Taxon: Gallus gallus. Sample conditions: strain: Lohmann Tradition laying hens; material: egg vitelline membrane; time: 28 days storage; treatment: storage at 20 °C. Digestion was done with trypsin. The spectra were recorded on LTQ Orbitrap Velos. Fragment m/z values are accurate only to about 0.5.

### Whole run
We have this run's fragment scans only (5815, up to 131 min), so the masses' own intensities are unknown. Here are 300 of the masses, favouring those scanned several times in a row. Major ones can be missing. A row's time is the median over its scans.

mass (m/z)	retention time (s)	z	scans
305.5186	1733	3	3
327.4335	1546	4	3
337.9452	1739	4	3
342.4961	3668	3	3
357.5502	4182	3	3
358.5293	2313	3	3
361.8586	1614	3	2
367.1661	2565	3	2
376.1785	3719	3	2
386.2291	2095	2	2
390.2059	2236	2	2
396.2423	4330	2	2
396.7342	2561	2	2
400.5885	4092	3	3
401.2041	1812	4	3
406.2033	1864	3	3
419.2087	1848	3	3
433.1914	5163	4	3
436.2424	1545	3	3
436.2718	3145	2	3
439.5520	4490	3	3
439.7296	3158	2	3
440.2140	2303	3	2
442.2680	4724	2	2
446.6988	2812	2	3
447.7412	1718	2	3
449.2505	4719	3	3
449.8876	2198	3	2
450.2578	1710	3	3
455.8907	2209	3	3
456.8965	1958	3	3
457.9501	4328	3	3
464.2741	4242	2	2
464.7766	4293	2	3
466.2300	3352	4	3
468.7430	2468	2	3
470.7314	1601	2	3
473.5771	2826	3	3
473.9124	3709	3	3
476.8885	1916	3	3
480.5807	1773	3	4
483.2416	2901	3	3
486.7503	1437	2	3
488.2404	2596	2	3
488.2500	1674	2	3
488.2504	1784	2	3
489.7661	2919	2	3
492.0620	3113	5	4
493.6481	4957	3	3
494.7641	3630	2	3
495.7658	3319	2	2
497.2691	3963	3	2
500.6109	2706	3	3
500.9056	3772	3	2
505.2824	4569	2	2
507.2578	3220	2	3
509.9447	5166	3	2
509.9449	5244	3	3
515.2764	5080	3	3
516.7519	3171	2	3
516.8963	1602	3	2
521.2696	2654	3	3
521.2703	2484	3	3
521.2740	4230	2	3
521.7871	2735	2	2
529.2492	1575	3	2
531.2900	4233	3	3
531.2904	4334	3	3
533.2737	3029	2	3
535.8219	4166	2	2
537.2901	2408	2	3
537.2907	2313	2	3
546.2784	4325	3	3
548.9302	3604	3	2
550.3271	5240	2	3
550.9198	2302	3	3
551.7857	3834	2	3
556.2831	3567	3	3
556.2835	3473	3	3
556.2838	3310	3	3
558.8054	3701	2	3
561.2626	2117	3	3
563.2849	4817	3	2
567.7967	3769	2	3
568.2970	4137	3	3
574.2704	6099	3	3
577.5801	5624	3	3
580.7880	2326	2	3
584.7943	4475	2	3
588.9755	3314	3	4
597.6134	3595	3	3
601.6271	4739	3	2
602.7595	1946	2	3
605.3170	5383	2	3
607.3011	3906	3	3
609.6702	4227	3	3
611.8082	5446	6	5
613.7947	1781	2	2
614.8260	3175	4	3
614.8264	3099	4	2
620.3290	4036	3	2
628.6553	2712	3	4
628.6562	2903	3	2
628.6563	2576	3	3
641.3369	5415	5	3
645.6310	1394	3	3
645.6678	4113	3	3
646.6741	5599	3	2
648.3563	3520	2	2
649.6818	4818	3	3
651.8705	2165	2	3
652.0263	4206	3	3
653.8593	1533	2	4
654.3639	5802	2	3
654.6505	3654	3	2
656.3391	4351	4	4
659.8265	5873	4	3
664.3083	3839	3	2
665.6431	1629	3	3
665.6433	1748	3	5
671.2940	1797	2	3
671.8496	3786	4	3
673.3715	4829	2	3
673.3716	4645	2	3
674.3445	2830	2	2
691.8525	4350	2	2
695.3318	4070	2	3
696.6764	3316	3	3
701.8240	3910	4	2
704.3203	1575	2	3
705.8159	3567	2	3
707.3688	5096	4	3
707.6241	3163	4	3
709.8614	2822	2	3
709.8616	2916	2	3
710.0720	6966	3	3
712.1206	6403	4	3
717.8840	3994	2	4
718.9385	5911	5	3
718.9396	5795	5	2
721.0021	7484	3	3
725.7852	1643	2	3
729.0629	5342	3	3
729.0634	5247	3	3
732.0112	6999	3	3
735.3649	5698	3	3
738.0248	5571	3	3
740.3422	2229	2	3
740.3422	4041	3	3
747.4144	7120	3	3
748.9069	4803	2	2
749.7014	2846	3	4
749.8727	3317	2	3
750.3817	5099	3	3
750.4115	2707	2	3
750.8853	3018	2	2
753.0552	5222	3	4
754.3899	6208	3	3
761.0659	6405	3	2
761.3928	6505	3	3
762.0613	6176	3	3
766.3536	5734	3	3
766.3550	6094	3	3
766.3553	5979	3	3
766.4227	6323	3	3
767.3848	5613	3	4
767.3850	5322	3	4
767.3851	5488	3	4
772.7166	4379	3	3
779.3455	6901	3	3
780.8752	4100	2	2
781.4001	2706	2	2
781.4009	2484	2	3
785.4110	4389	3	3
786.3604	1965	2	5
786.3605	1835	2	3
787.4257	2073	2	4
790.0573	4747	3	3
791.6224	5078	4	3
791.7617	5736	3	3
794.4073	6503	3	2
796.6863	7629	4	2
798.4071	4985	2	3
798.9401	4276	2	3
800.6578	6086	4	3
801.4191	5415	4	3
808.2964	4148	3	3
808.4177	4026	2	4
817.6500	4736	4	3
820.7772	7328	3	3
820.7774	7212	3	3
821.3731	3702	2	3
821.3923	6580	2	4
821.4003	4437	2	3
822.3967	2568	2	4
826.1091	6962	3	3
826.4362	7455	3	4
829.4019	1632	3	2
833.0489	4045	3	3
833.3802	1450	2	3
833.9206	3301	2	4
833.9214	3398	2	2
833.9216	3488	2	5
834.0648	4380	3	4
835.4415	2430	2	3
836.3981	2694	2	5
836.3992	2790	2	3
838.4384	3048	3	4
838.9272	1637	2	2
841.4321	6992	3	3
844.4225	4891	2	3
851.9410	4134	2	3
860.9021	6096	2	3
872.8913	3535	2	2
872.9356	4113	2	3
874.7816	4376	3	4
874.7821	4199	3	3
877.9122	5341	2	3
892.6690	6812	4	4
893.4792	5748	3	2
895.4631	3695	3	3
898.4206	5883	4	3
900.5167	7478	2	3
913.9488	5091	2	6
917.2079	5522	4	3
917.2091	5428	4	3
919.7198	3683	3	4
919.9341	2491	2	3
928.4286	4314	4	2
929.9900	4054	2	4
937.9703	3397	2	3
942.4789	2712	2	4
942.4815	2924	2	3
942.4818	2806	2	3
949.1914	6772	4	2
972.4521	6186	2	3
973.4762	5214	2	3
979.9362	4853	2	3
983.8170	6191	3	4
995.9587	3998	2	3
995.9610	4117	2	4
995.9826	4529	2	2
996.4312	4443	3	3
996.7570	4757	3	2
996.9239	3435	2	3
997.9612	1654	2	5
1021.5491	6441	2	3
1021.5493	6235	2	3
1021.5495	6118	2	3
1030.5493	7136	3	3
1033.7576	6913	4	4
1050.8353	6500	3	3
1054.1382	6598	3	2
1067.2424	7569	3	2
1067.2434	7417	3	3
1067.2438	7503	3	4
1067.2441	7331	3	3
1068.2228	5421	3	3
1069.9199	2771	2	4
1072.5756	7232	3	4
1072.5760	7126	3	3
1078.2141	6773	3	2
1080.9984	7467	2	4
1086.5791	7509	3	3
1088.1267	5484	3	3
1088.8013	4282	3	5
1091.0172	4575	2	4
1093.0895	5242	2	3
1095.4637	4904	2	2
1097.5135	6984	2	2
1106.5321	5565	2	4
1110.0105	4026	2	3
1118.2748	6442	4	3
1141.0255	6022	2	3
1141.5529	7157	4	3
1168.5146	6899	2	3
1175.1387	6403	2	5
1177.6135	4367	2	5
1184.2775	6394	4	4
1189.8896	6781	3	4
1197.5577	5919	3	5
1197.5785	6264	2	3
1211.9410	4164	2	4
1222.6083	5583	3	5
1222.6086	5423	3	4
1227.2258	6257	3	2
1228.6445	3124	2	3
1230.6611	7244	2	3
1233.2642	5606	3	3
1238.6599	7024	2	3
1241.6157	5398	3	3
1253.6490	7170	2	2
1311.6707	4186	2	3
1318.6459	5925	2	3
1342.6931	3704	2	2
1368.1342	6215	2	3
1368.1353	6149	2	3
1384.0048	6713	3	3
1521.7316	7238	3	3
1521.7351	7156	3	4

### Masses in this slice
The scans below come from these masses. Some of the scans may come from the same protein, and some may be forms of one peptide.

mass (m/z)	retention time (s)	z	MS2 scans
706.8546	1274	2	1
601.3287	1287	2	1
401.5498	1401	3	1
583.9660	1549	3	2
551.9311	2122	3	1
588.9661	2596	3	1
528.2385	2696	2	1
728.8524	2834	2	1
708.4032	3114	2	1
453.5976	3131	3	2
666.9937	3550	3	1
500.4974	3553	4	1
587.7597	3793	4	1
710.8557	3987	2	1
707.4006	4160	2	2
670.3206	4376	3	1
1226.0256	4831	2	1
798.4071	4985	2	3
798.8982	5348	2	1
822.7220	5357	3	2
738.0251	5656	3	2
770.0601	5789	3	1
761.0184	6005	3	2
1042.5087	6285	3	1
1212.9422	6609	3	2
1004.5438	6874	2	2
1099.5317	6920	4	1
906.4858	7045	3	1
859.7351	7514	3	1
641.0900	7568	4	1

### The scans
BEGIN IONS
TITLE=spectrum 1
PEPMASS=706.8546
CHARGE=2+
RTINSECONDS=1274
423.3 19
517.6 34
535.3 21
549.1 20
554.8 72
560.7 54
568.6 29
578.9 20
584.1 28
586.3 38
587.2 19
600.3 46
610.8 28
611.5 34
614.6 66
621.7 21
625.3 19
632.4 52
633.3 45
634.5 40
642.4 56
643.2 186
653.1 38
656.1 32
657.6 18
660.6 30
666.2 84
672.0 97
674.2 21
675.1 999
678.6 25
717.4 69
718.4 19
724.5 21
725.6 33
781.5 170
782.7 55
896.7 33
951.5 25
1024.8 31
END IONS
Candidates, best first:
#1 KLM(+15.99)KDGPFGTM(+15.99)R: 99%
Fragment assignments: y3+ at 423.3 | b4+ at 517.6 | b5-H2O+ at 614.6 | b5+ at 632.4 | y11++ at 643.2 | y6+ at 724.5 | y7+ at 781.5 | y8+ at 896.7 | y9+ at 1024.8

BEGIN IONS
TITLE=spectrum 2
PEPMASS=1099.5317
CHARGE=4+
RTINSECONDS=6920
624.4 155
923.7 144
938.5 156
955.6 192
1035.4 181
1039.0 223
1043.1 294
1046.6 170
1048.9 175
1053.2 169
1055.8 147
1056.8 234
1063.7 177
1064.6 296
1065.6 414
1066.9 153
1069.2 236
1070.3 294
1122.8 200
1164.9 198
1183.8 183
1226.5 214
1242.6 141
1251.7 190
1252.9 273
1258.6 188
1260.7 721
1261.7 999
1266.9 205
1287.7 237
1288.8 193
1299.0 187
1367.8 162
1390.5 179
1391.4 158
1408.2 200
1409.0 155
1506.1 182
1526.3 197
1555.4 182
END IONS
Candidates, best first: unidentified

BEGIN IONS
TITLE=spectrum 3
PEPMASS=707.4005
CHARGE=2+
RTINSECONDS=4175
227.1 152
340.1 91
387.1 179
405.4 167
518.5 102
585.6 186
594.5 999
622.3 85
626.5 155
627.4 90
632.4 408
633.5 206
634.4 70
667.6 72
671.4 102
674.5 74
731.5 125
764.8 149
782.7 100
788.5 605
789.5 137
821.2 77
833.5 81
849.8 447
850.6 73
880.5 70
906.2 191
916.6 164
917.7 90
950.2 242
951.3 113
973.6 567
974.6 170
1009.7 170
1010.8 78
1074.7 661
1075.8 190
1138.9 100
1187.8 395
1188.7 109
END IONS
Candidates, best first: no reliable match

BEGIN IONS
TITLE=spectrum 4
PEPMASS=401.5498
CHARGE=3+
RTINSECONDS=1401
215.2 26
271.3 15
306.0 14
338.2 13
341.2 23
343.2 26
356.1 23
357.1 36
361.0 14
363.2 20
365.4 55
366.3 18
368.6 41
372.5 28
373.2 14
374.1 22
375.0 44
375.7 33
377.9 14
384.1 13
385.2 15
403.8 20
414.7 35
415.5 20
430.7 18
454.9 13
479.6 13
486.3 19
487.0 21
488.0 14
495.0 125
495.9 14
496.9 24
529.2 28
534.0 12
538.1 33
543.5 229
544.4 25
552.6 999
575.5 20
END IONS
Candidates, best first:
#1 VN(+0.98)C(+57.02)VGLFHKK: 90%
Fragment assignments: b2+ at 215.2 | b3-H2O+ at 357.1 | y6++ at 365.4 | b3+ at 375.0 | y8++ at 495.0 | y9-H2O++ or y9-NH3++ at 543.5 | y9++ at 552.6

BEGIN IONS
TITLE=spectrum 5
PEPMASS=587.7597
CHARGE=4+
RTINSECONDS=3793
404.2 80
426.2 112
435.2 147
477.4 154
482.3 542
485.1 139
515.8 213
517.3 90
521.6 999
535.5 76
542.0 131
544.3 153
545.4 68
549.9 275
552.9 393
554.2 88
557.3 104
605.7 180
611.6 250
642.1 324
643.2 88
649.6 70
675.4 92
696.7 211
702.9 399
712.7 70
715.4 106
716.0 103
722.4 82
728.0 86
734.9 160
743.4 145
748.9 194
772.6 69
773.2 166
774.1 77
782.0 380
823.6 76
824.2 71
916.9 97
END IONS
Candidates, best first:
#1 NEC(+57.02)IWTDM(+15.99)LSNFGHSGHQAK: 90%
Fragment assignments: b3+ at 404.2 | y13+++ at 477.4 | y14+++ at 515.8 | b4+ at 517.3 | y10++ at 542.0 | y16+++ at 611.6 | y12++ at 642.1 | y13++ at 715.4 | b19+++ at 734.9 | y14++ at 773.2 | y15++ at 823.6 | y16++ at 916.9

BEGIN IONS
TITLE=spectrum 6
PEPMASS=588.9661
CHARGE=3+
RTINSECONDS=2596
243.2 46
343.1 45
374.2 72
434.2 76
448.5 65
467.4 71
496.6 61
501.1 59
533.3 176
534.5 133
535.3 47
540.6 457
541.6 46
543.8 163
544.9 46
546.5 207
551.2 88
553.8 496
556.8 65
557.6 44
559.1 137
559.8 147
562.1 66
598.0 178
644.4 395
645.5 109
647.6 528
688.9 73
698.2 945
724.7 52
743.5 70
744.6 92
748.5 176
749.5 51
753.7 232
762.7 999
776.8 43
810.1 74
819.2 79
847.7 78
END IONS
Candidates, best first:
#1 AGLETVNFK(+57.02)TASDQAR: 80%
#2 AGLETVNFKTASD(+57.02)QAR: 10%
#3 none of these: 10%
Positional isomers that this scan does not fully resolve.
Fragment assignments for the first candidate: y8++ at 467.4 | y9++ or y14-H2O+++ at 540.6 | y14+++ at 546.5 | b10-H2O++ at 551.2 | b10++ or y15-H2O+++ at 559.8 | y10++ at 598.0 | y11++ or y6+ at 647.6 | y12++ at 698.2 | y7+ at 748.5 | y7+ 13C at 749.5 | y13-H2O++ at 753.7 | y13++ at 762.7 | y14++ at 819.2 | y15++ at 847.7

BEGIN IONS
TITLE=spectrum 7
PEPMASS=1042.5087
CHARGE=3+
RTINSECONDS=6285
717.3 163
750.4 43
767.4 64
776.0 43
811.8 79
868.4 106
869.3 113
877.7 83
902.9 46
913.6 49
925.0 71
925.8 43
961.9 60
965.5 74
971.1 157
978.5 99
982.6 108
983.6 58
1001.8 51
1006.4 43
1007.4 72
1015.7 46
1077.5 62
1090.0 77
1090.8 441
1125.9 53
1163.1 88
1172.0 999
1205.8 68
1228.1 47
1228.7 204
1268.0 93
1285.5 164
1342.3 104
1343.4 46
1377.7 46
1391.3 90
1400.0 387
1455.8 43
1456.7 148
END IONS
Candidates, best first:
#1 SQLNNNIYSQDINAYNDAEKIGVELSGR: 90%
Fragment assignments: y7+ at 717.3 | y14++ at 776.0 | y16++ at 868.4 | y17++ at 925.0 | y26+++ at 971.1 | y18++ at 982.6 | y20++ at 1090.0 | y21++ at 1172.0 | y22++ at 1228.1 | y23++ at 1285.5 | y24++ at 1342.3 | y26++ at 1455.8

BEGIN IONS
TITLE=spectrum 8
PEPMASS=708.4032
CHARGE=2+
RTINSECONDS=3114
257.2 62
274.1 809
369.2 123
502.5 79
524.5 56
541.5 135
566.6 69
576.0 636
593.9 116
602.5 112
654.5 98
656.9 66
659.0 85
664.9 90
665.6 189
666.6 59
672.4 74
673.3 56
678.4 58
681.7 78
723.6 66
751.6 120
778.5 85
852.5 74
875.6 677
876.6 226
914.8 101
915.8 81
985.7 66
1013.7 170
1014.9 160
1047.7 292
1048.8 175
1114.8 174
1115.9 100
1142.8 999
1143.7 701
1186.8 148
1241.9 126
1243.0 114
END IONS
Candidates, best first:
#1 VLRD(+57.02)PIYVEVR: 90%
Fragment assignments: y2-NH3+ at 257.2 | y2+ at 274.1 | b3+ at 369.2 | y4+ at 502.5 | b4+ at 541.5 | y9++ at 602.5 | y10++ at 659.0 | y5+ at 665.6 | y5+ 13C at 666.6 | a6+ at 723.6 | b6+ at 751.6 | y6+ at 778.5 | y7+ at 875.6 | y7+ 13C at 876.6 | b7+ at 914.8 | a8+ at 985.7 | b8+ at 1013.7 | y8+ at 1047.7 | y8+ 13C at 1048.8 | a9+ at 1114.8 | b9+ at 1142.8 | b9+ 13C at 1143.7 | y9-NH3+ at 1186.8 | b10+ at 1241.9 | b10+ 13C at 1243.0

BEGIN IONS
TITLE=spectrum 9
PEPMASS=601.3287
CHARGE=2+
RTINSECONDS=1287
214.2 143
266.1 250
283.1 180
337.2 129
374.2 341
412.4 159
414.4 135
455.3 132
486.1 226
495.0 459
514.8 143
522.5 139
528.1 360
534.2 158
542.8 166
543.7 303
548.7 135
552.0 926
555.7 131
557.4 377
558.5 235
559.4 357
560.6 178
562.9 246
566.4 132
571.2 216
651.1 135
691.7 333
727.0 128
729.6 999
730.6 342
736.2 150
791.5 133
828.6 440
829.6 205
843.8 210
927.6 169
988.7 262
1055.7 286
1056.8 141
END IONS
Candidates, best first:
#1 VNC(+57.02)VGLFHKK: 99%
Fragment assignments: b2+ at 214.2 | b3+ at 374.2 | y3+ at 412.4 | b4-H2O+ at 455.3 | y8++ at 495.0 | y9++ at 552.0 | y4+ at 559.4 | y4+ 13C at 560.6 | y6+ at 729.6 | y6+ 13C at 730.6 | y7+ at 828.6 | y7+ 13C at 829.6 | b8+ at 927.6 | y8+ at 988.7 | b9+ at 1055.7 | b9+ 13C at 1056.8

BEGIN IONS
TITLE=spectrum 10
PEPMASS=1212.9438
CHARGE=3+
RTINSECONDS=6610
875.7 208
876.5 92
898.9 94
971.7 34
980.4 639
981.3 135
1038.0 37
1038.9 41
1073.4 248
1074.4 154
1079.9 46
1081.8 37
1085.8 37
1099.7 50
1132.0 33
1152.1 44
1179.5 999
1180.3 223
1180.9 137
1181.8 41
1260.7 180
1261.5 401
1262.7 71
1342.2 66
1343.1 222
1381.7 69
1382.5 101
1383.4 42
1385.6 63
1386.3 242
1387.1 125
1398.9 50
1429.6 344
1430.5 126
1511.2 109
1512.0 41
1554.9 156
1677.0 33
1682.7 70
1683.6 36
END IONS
Candidates, best first:
#1 IATDESYSSYYPDADYPLVKVLRDPIYVEVR: 90%
Fragment assignments: y7+ at 875.7 | y7+ 13C at 876.5 | y15++ at 898.9 | y16++ at 980.4 | y18++ at 1073.4 | y20++ at 1179.5 | b21-H2O++ or b21-NH3++ at 1180.9 | y21++ at 1260.7 | y22++ at 1342.2 | b24++ at 1381.7 | y23++ at 1385.6 | y24++ at 1429.6 | y25++ at 1511.2

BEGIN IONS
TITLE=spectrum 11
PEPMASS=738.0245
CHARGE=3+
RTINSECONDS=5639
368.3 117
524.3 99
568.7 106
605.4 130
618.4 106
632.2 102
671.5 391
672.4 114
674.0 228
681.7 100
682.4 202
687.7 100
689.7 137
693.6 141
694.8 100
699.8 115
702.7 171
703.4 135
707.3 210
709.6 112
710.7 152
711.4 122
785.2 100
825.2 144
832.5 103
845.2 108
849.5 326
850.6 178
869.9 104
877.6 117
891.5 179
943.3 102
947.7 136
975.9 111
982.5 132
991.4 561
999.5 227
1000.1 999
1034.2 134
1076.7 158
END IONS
Candidates, best first:
#1 TINFEKLTEWTNPNTM(+15.99)EK: 90%
Fragment assignments: y6++ at 368.3 | y4+ at 524.3 | y9++ at 568.7 | b5+ at 605.4 | b10++ at 632.2 | b11++ at 682.4 | y7-NH3+ at 832.5 | b14++ at 845.2 | y7+ at 849.5 | y7+ 13C at 850.6 | b8+ at 947.7 | y16++ at 999.5 | b9+ at 1076.7

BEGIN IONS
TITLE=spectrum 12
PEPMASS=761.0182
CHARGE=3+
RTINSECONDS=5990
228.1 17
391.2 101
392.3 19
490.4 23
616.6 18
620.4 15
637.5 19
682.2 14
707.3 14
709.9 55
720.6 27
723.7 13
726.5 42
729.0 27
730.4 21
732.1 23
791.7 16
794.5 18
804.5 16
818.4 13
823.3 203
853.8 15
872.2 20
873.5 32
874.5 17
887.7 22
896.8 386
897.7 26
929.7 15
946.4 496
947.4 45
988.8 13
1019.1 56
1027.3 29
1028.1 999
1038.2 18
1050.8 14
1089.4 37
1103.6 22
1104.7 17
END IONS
Candidates, best first:
#1 NLYVFGAVWKTEDC(+57.02)YQC(+57.02)K: 90%
Fragment assignments: b3+ at 391.2 | b3+ 13C at 392.3 | b4+ at 490.4 | b5+ at 637.5 | y13++ at 823.3 | y6+ at 873.5 | y6+ 13C at 874.5 | y14-H2O++ at 887.7 | y14++ at 896.8 | y15++ at 946.4 | y8+ at 1103.6 | y8+ 13C at 1104.7

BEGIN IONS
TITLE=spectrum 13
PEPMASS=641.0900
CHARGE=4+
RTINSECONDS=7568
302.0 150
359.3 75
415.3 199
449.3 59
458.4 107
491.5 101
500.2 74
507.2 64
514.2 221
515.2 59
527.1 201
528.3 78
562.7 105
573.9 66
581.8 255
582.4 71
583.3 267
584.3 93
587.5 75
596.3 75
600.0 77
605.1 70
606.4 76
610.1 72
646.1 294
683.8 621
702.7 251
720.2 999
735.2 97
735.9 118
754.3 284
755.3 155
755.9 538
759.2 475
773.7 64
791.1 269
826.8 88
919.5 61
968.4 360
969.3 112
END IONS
Candidates, best first:
#1 DWLVIPDAAAAYIYEAVNKVSPR: 99%
Fragment assignments: b2+ at 302.0 | y3+ at 359.3 | b3+ at 415.3 | y4+ at 458.4 | b9++ or y9-H2O++ at 491.5 | y9++ at 500.2 | b4+ at 514.2 | b4+ 13C at 515.2 | b11++ at 562.7 | y10++ at 581.8 | y19+++ at 683.8 | y12++ at 720.2 | y21+++ at 754.3 | y13++ at 755.9 | y14++ at 791.1 | y15++ at 826.8 | y17++ at 919.5 | y18++ at 968.4

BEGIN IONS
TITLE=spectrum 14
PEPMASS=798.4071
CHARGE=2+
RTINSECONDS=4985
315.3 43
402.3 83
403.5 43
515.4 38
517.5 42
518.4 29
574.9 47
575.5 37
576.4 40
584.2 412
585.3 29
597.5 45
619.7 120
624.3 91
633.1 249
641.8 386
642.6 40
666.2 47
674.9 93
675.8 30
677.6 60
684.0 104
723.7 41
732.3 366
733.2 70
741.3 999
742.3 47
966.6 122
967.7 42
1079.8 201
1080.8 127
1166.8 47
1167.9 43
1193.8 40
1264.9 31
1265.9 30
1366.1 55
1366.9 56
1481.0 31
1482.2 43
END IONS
Candidates, best first:
#1 GWAPPDKTIINATDP: 99%
Fragment assignments: b3+ at 315.3 | y5+ at 517.5 | y11-H2O++ at 584.2 | b11++ at 597.5 | b6+ at 624.3 | y12++ at 641.8 | b14++ at 741.3 | b9+ at 966.6 | b9+ 13C at 967.7 | b10+ at 1079.8 | b10+ 13C at 1080.8 | y11-H2O+ at 1166.8 | y11-H2O+ 13C at 1167.9 | b11+ at 1193.8 | b12+ at 1264.9 | b12+ 13C at 1265.9 | b14+ at 1481.0

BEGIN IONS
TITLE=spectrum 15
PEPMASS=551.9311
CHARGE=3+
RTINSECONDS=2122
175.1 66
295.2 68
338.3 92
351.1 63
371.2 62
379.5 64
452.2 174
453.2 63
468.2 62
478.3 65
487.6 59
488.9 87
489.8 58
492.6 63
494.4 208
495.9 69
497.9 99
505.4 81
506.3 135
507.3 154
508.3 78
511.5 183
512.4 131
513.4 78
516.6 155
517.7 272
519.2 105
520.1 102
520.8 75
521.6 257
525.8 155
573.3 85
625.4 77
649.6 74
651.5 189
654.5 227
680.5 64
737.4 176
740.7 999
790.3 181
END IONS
Candidates, best first:
#1 KTDPDISC(+57.02)KVYN(+0.98)GVG: 85%
#2 none of these: 15%
Fragment assignments: y2+ at 175.1 | b7++ at 379.5 | y9++ at 492.6 | b10++ at 573.3 | b11++ at 654.5 | y7+ at 737.4 | b13++ at 740.7 | b14++ at 790.3

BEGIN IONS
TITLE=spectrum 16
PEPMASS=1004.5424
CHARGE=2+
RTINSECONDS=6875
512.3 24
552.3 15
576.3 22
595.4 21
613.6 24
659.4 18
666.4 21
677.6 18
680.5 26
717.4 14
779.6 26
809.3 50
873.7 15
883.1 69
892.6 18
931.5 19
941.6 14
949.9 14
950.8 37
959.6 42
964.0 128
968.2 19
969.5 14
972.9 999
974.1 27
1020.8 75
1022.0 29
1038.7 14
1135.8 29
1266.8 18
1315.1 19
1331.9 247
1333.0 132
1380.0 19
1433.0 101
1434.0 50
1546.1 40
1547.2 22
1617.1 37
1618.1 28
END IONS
Candidates, best first:
#1 M(+15.99)PFALTPVDKLVQFMVR: 99%
Fragment assignments: y11++ at 666.4 | y5+ at 680.5 | y6+ at 779.6 | y14++ at 809.3 | b8+ at 873.7 | y8+ at 1020.8 | y9+ at 1135.8 | y11+ at 1331.9 | y11+ 13C at 1333.0 | y12+ at 1433.0 | y12+ 13C at 1434.0 | y13+ at 1546.1 | y13+ 13C at 1547.2 | y14+ at 1617.1 | y14+ 13C at 1618.1

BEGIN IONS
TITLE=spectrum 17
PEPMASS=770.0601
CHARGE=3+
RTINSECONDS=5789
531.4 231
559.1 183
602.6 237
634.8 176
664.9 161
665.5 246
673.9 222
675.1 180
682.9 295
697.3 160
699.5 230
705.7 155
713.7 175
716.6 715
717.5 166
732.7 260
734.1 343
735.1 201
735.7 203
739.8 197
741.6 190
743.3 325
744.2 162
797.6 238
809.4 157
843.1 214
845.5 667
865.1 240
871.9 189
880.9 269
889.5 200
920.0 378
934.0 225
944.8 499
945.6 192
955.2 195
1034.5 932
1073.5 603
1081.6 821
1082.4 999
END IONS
Candidates, best first:
#1 QLSAAGSKYIDTEVENAIN(+0.98)GVK: 95%
Fragment assignments: y5+ at 531.4 | y6+ at 602.6 | b13++ at 682.9 | y7-NH3+ at 699.5 | y7+ at 716.6 | y7+ 13C at 717.5 | b14++ at 732.7 | b8+ at 743.3 | b8+ 13C at 744.2 | y8+ at 845.5 | b17++ or b9-NH3+ at 889.5 | y9+ at 944.8 | y9+ 13C at 945.6 | y18++ at 955.2 | y20++ at 1034.5 | y10+ at 1073.5 | b21++ at 1081.6

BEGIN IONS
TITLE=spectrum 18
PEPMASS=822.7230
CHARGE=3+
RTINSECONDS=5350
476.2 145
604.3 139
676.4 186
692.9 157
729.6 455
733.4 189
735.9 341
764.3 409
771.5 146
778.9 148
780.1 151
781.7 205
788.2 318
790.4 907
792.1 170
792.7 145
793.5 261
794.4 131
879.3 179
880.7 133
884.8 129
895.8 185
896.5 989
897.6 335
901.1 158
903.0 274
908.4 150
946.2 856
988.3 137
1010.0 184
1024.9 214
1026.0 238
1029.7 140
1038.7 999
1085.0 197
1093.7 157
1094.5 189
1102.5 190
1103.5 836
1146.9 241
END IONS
Candidates, best first:
#1 VYEGKVYTGLC(+57.02)NWYEKWDR: 99%
Fragment assignments: y3+ at 476.2 | y4+ at 604.3 | b6+ at 676.4 | b12++ at 692.9 | y5+ at 733.4 | y11++ at 764.3 | y6+ at 896.5 | y6+ 13C at 897.6 | y17++ at 1102.5 | b18++ at 1146.9

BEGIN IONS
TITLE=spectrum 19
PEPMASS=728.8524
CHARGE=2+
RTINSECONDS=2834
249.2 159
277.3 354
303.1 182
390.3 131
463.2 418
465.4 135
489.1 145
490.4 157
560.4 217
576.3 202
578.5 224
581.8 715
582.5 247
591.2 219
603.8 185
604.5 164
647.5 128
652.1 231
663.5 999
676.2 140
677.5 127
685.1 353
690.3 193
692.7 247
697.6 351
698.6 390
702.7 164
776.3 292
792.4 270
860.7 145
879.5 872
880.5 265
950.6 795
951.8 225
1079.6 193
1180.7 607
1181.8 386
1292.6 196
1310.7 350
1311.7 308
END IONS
Candidates, best first:
#1 IYTEASESLC(+57.02)GVK: 99%
Fragment assignments: a2+ at 249.2 | b2+ at 277.3 | y4+ at 463.2 | b4-NH3+ at 490.4 | b5-H2O+ at 560.4 | y5+ at 576.3 | b5+ at 578.5 | y6+ at 663.5 | y7+ at 792.4 | y8+ at 879.5 | y8+ 13C at 880.5 | y9+ at 950.6 | y9+ 13C at 951.8 | y10+ at 1079.6 | y11+ at 1180.7 | y11+ 13C at 1181.8 | b12-H2O+ at 1292.6 | b12+ at 1310.7 | b12+ 13C at 1311.7

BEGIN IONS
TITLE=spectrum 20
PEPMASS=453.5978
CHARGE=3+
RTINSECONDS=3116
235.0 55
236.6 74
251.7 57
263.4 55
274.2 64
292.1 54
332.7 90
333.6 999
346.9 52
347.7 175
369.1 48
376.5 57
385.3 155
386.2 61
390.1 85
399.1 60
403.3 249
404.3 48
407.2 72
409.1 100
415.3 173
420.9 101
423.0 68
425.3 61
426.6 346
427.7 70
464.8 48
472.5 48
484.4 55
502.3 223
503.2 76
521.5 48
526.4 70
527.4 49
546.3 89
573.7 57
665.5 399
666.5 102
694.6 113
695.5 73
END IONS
Against scan 8, the neutral mass is about 57.02 Da lighter. Shared peaks include scan 8's y4+ and y5+. Moved by the same mass: scan 8's b6+ to 694.6.
Candidates, best first:
#1 VLRDPIYVEVR: 99%
Fragment assignments: y4++ at 251.7 | y5++ at 333.6 | b6++ at 347.7 | y3-H2O+ at 385.3 | y6++ at 390.1 | y3+ at 403.3 | y3+ 13C at 404.3 | y4+ at 502.3 | y4+ 13C at 503.2 | y5+ at 665.5 | y5+ 13C at 666.5 | b6+ at 694.6

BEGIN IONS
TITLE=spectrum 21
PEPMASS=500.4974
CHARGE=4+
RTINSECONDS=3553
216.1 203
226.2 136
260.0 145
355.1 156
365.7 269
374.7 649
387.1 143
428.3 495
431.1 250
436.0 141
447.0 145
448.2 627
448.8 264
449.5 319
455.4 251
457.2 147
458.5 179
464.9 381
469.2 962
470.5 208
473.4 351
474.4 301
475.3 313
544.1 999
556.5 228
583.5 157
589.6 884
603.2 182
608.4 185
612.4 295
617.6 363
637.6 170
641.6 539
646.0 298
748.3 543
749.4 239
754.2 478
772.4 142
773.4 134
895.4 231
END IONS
Candidates, best first:
#1 SKVC(+57.02)PKPFAAFGTC(+57.02)SWR: 99%
Fragment assignments: b2+ at 216.1 | y5++ at 355.1 | b12+++ or y3-NH3+ at 431.1 | y3+ at 448.2 | b4-H2O+ or y7++ at 457.2 | b13+++ at 464.9 | b4+ at 475.3 | b10++ at 544.1 | y4+ or b11-H2O++ at 608.4 | b11++ at 617.6 | b12++ at 646.0 | y7-H2O+ at 895.4

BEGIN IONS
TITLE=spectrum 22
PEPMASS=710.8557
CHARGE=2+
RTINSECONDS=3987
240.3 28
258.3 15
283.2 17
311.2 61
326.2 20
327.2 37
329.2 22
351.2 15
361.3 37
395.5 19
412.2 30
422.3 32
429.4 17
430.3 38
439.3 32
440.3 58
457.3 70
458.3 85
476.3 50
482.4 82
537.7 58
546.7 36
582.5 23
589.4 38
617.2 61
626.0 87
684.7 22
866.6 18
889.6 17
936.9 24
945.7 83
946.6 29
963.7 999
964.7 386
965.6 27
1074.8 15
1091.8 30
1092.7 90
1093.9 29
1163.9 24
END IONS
Candidates, best first:
#1 GLSAQPYN(+0.98)LDSVR: 55%
#2 GLSAQ(+0.98)PYNLDSVR: 35%
Positional isomers that this scan does not fully resolve.
Fragment assignments for the first candidate: b3-H2O+ at 240.3 | b3+ at 258.3 | b4-H2O+ at 311.2 | b4+ at 329.2 | y3+ at 361.3 | a5+ at 429.4 | b5-H2O+ at 439.3 | b5-NH3+ at 440.3 | b5+ at 457.3 | y4-H2O+ at 458.3 | y4+ at 476.3 | y10++ at 582.5 | y5+ at 589.4 | y11++ at 626.0 | b9+ at 945.7 | y9+ at 1092.7 | y9+ 13C at 1093.9

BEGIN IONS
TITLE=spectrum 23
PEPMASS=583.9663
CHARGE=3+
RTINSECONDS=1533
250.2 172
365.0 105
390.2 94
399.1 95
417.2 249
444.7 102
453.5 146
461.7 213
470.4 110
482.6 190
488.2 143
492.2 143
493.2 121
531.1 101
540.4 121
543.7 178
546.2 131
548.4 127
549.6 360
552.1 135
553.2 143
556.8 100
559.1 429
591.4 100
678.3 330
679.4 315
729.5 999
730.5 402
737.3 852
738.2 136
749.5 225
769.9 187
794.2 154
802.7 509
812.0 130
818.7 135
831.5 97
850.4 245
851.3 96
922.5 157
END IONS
Compared with scan 9, the neutral mass is about 548.23 Da heavier. Shared peaks include that scan's y4+, y6+ and y9++. Shifted by that mass: that scan's b3+ to 922.5 (b7+ here).
Candidates, best first:
#1 NYDRVNC(+57.02)VGLFHKK: 99%
Fragment assignments: a2+ at 250.2 | b7++ at 461.7 | y13+++ at 546.2 | y9++ at 552.1 | y4+ at 559.1 | y6+ at 729.5 | y6+ 13C at 730.5 | y12++ at 737.3 | b13++ at 802.7 | y13++ at 818.7 | b7+ at 922.5

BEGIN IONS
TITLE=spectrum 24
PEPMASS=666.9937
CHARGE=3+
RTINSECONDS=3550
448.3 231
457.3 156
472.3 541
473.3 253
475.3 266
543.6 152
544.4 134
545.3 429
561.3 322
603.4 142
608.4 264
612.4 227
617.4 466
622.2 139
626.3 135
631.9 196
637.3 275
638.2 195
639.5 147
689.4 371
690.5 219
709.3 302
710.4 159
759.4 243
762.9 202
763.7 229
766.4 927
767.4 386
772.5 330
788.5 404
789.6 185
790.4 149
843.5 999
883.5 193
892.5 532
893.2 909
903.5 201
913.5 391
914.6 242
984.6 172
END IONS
Same neutral mass as scan 21, at another charge and at about the same time. Shared peaks include that scan's b4+, b11++ and y3+.
Candidates, best first:
#1 SKVC(+57.02)PKPFAAFGTC(+57.02)SWR: 99%
Fragment assignments: y3+ at 448.3 | b4-H2O+ or y7++ at 457.3 | b4+ at 475.3 | y4+ at 608.4 | b11++ at 617.4 | y5+ at 709.3 | y5+ 13C at 710.4 | y13++ at 762.9 | y6+ at 766.4 | y6+ 13C at 767.4 | y15-H2O++ at 883.5 | y15++ at 892.5 | y7+ at 913.5 | y7+ 13C at 914.6 | y8+ at 984.6

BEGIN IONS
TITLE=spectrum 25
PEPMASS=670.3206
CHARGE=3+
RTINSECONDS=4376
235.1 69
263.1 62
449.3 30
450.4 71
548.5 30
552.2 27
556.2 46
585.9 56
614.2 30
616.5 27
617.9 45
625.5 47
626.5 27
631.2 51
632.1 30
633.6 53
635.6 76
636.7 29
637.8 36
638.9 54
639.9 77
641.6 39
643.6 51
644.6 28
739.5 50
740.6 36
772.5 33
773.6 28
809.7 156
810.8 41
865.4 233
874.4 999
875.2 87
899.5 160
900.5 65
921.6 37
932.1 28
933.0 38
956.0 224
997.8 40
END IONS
Candidates, best first:
#1 VYEGKVYTGLC(+57.02)NWYEK: 99%
Fragment assignments: b4+ at 449.3 | b10++ at 556.2 | y9++ at 585.9 | y4+ at 625.5 | y5+ at 739.5 | y13++ at 809.7 | y14-H2O++ or y14-NH3++ at 865.4 | y14++ at 874.4 | y6+ at 899.5 | y6+ 13C at 900.5 | b15++ at 932.1 | b9+ at 997.8

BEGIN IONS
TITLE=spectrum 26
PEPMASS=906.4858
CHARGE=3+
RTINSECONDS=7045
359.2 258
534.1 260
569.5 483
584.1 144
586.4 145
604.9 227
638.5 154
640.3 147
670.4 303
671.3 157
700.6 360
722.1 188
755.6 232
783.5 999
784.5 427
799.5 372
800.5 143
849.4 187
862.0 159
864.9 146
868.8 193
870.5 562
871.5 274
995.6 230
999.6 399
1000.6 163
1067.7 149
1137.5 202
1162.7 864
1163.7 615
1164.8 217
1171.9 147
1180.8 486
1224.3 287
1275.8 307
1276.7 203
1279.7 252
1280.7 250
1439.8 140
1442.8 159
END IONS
Compared with scan 13, the neutral mass is about 156.10 Da heavier. Recurring here: scan 13's y3+ and y13++. Moved by the same mass, divided by the ion's charge: that scan's b4+ to 670.4 (b5+ here), b11++ to 640.3 (b12++ here).
Candidates, best first:
#1 RDWLVIPDAAAAYIYEAVNKVSPR: 99%
Fragment assignments: y3+ at 359.2 | b9++ at 534.1 | b10++ at 569.5 | y5+ at 586.4 | b11++ at 604.9 | y11++ at 638.5 | b12++ at 640.3 | b5+ at 670.4 | b5+ 13C at 671.3 | y6+ at 700.6 | b13++ at 722.1 | y13++ at 755.6 | b6+ at 783.5 | b6+ 13C at 784.5 | y7+ at 799.5 | y7+ 13C at 800.5 | y16++ at 862.0 | y8+ at 870.5 | y8+ 13C at 871.5 | b8+ at 995.6 | y9+ at 999.6 | y9+ 13C at 1000.6 | b10+ at 1137.5 | y10+ at 1162.7 | y10+ 13C at 1163.7 | y11+ at 1275.8 | y11+ 13C at 1276.7 | b12+ at 1279.7 | b12+ 13C at 1280.7 | b13+ at 1442.8

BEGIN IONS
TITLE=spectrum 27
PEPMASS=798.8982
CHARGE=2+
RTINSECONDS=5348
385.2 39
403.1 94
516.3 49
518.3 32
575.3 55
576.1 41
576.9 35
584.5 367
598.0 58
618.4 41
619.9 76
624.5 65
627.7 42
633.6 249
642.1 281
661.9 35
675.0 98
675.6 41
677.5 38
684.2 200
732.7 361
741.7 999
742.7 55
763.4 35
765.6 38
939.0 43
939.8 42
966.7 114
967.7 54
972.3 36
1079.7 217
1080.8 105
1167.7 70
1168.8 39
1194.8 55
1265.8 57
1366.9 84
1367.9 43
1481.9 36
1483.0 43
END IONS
Against scan 14, this peptide measures about 0.98 Da heavier. Recurring here: scan 14's b6+, b9+, b10+, b11++, b14++ and y12++.
Candidates, best first:
#1 GWAPPDKTIIN(+0.98)ATDP: 98%
Fragment assignments: y5+ at 518.3 | y11-H2O++ at 584.5 | b11++ at 598.0 | b6+ at 624.5 | y12++ at 642.1 | b13-H2O++ at 675.0 | y13++ at 677.5 | b13++ at 684.2 | b14-H2O++ at 732.7 | b14++ at 741.7 | b9+ at 966.7 | b9+ 13C at 967.7 | b10+ at 1079.7 | b10+ 13C at 1080.8 | y11-H2O+ at 1167.7 | b11+ at 1194.8 | b12+ at 1265.8 | b13+ at 1366.9 | b13+ 13C at 1367.9 | b14+ at 1481.9

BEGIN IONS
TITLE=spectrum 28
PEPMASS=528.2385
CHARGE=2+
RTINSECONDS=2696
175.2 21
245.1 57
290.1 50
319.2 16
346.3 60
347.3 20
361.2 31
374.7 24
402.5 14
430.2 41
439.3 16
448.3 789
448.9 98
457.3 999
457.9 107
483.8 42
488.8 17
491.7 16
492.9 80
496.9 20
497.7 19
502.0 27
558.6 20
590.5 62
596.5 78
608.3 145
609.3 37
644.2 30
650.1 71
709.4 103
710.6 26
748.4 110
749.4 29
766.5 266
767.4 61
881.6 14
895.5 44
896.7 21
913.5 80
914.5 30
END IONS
Relative to scan 24, the neutral mass is about 943.50 Da lighter. The peaks in common include scan 24's y5+, y6+ and y7+.
Candidates, best first:
#1 AAFGTC(+57.02)SWR: 99%
Fragment assignments: y1+ at 175.2 | b3+ at 290.1 | y2+ at 361.2 | y3+ or b5+ at 448.3 | y7++ at 457.3 | y8++ at 492.9 | y4+ or b6+ at 608.3 | y5+ at 709.4 | y5+ 13C at 710.6 | y6-H2O+ at 748.4 | y6+ at 766.5 | y6+ 13C at 767.4 | y7-H2O+ at 895.5 | y7-H2O+ 13C at 896.7 | y7+ at 913.5 | y7+ 13C at 914.5

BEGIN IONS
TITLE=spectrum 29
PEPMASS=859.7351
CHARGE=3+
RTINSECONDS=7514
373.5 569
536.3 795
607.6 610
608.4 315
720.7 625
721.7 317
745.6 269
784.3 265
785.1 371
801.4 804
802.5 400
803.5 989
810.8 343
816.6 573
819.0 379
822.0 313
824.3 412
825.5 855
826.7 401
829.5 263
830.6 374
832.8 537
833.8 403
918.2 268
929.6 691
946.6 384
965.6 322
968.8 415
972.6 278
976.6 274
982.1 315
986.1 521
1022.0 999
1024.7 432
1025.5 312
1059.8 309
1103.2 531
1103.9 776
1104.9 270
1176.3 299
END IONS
Candidates, best first: unidentified

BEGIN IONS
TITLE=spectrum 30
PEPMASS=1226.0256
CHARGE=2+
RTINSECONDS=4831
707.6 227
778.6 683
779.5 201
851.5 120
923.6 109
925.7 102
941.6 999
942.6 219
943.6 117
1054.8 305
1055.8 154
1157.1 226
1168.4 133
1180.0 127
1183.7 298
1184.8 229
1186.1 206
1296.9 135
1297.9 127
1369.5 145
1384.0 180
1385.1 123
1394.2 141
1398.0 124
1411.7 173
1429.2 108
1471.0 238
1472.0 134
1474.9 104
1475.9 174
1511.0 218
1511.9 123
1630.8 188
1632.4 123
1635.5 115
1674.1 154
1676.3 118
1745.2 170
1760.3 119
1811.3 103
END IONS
Candidates, best first:
#1 ITDESM(+15.99)QC(+57.02)SSLEIYATEC(+57.02)AAR: 90%
Fragment assignments: y6+ at 707.6 | y7+ at 778.6 | y7+ 13C at 779.5 | y8+ at 941.6 | y8+ 13C at 942.6 | y9+ at 1054.8 | y9+ 13C at 1055.8 | y10+ at 1183.7 | y10+ 13C at 1184.8 | y11+ at 1296.9 | y11+ 13C at 1297.9 | y12+ at 1384.0 | y12+ 13C at 1385.1 | b12+ at 1398.0 | y13+ at 1471.0 | y13+ 13C at 1472.0 | b13+ at 1511.0 | b13+ 13C at 1511.9 | y14+ at 1630.8 | b14+ at 1674.1 | b15+ at 1745.2

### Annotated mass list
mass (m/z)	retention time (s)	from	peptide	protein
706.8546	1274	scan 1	KLM(+15.99)KDGPFGTM(+15.99)R	TIMP3
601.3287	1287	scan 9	VNC(+57.02)VGLFHKK	Chicken beta-microseminoprotein-like 3 (A0A8M0FGD4)
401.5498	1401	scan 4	VN(+0.98)C(+57.02)VGLFHKK	Chicken beta-microseminoprotein-like 3 (A0A8M0FGD4)
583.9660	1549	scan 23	NYDRVNC(+57.02)VGLFHKK	Chicken beta-microseminoprotein-like 3 (A0A8M0FGD4)
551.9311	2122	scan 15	KTDPDISC(+57.02)KVYN(+0.98)GVG	Chicken beta-microseminoprotein-like 3 (A0A8M0FGD4)
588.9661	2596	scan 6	AGLETVNFK(+57.02)TASDQAR (site uncertain)	OVALX
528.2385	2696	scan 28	AAFGTC(+57.02)SWR	GAL11
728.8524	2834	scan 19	IYTEASESLC(+57.02)GVK	TIMP3
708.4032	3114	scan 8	VLRD(+57.02)PIYVEVR	ZP1
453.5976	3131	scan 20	VLRDPIYVEVR	ZP1
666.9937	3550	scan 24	SKVC(+57.02)PKPFAAFGTC(+57.02)SWR	GAL11
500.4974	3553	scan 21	SKVC(+57.02)PKPFAAFGTC(+57.02)SWR	GAL11
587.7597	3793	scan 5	NEC(+57.02)IWTDM(+15.99)LSNFGHSGHQAK	TIMP3
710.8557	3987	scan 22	GLSAQPYN(+0.98)LDSVR (site uncertain)	ZP1
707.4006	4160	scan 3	unknown	-
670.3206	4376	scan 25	VYEGKVYTGLC(+57.02)NWYEK	TIMP3
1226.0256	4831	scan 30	ITDESM(+15.99)QC(+57.02)SSLEIYATEC(+57.02)AAR	Mucin-5AC (A0A8V1A049)
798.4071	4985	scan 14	GWAPPDKTIINATDP	TIMP3
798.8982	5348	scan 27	GWAPPDKTIIN(+0.98)ATDP	TIMP3
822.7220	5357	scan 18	VYEGKVYTGLC(+57.02)NWYEKWDR	TIMP3
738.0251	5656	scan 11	TINFEKLTEWTNPNTM(+15.99)EK	OVALX
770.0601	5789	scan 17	QLSAAGSKYIDTEVENAIN(+0.98)GVK	CLU
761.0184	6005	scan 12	NLYVFGAVWKTEDC(+57.02)YQC(+57.02)K	Chicken beta-microseminoprotein-like 3 (A0A8M0FGD4)
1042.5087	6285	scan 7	SQLNNNIYSQDINAYNDAEKIGVELSGR	APOB
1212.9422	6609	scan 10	IATDESYSSYYPDADYPLVKVLRDPIYVEVR	ZP1
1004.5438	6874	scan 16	M(+15.99)PFALTPVDKLVQFMVR	UMOD
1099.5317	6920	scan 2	unknown	-
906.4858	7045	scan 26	RDWLVIPDAAAAYIYEAVNKVSPR	Apovitellenin-1 (P02659)
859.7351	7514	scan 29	unknown	-
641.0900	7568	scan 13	DWLVIPDAAAAYIYEAVNKVSPR	Apovitellenin-1 (P02659)

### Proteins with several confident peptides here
- Scans 1, 5, 14, 18, 19, 25 and 27: 6 peptides of Metalloproteinase inhibitor 3 (TIMP3, P26652). These scans cover residues 51-62, 83-95, 109-127, 162-181 and 198-212 of its 212 residues.
- Scans 4, 9, 12, 15 and 23: 4 peptides of Chicken beta-microseminoprotein-like 3 (A0A8M0FGD4). These scans cover residues 17-34, 51-64 and 73-87 of its 87 residues.
- Scans 6 and 11: 2 peptides of Ovalbumin-related protein X (SERPINB14C) (OVALX, A0A8V0YAS0). These scans cover residues 187-202 and 318-335 of its 447 residues.
- Scans 8, 10, 20 and 22: 3 peptides of Zona pellucida glycoprotein 1 (ZP1, A0A8V0Z7G6). These scans cover residues 705-717 and 822-852 of its 1100 residues.
- Scans 13 and 26: 2 peptides of Apovitellenin-1 (P02659). These scans cover residues 33-56 of its 106 residues.
- Scans 21, 24 and 28: 2 peptides of Gallinacin-11 (GAL11, Q6IV20). These scans cover residues 40-56 of its 104 residues.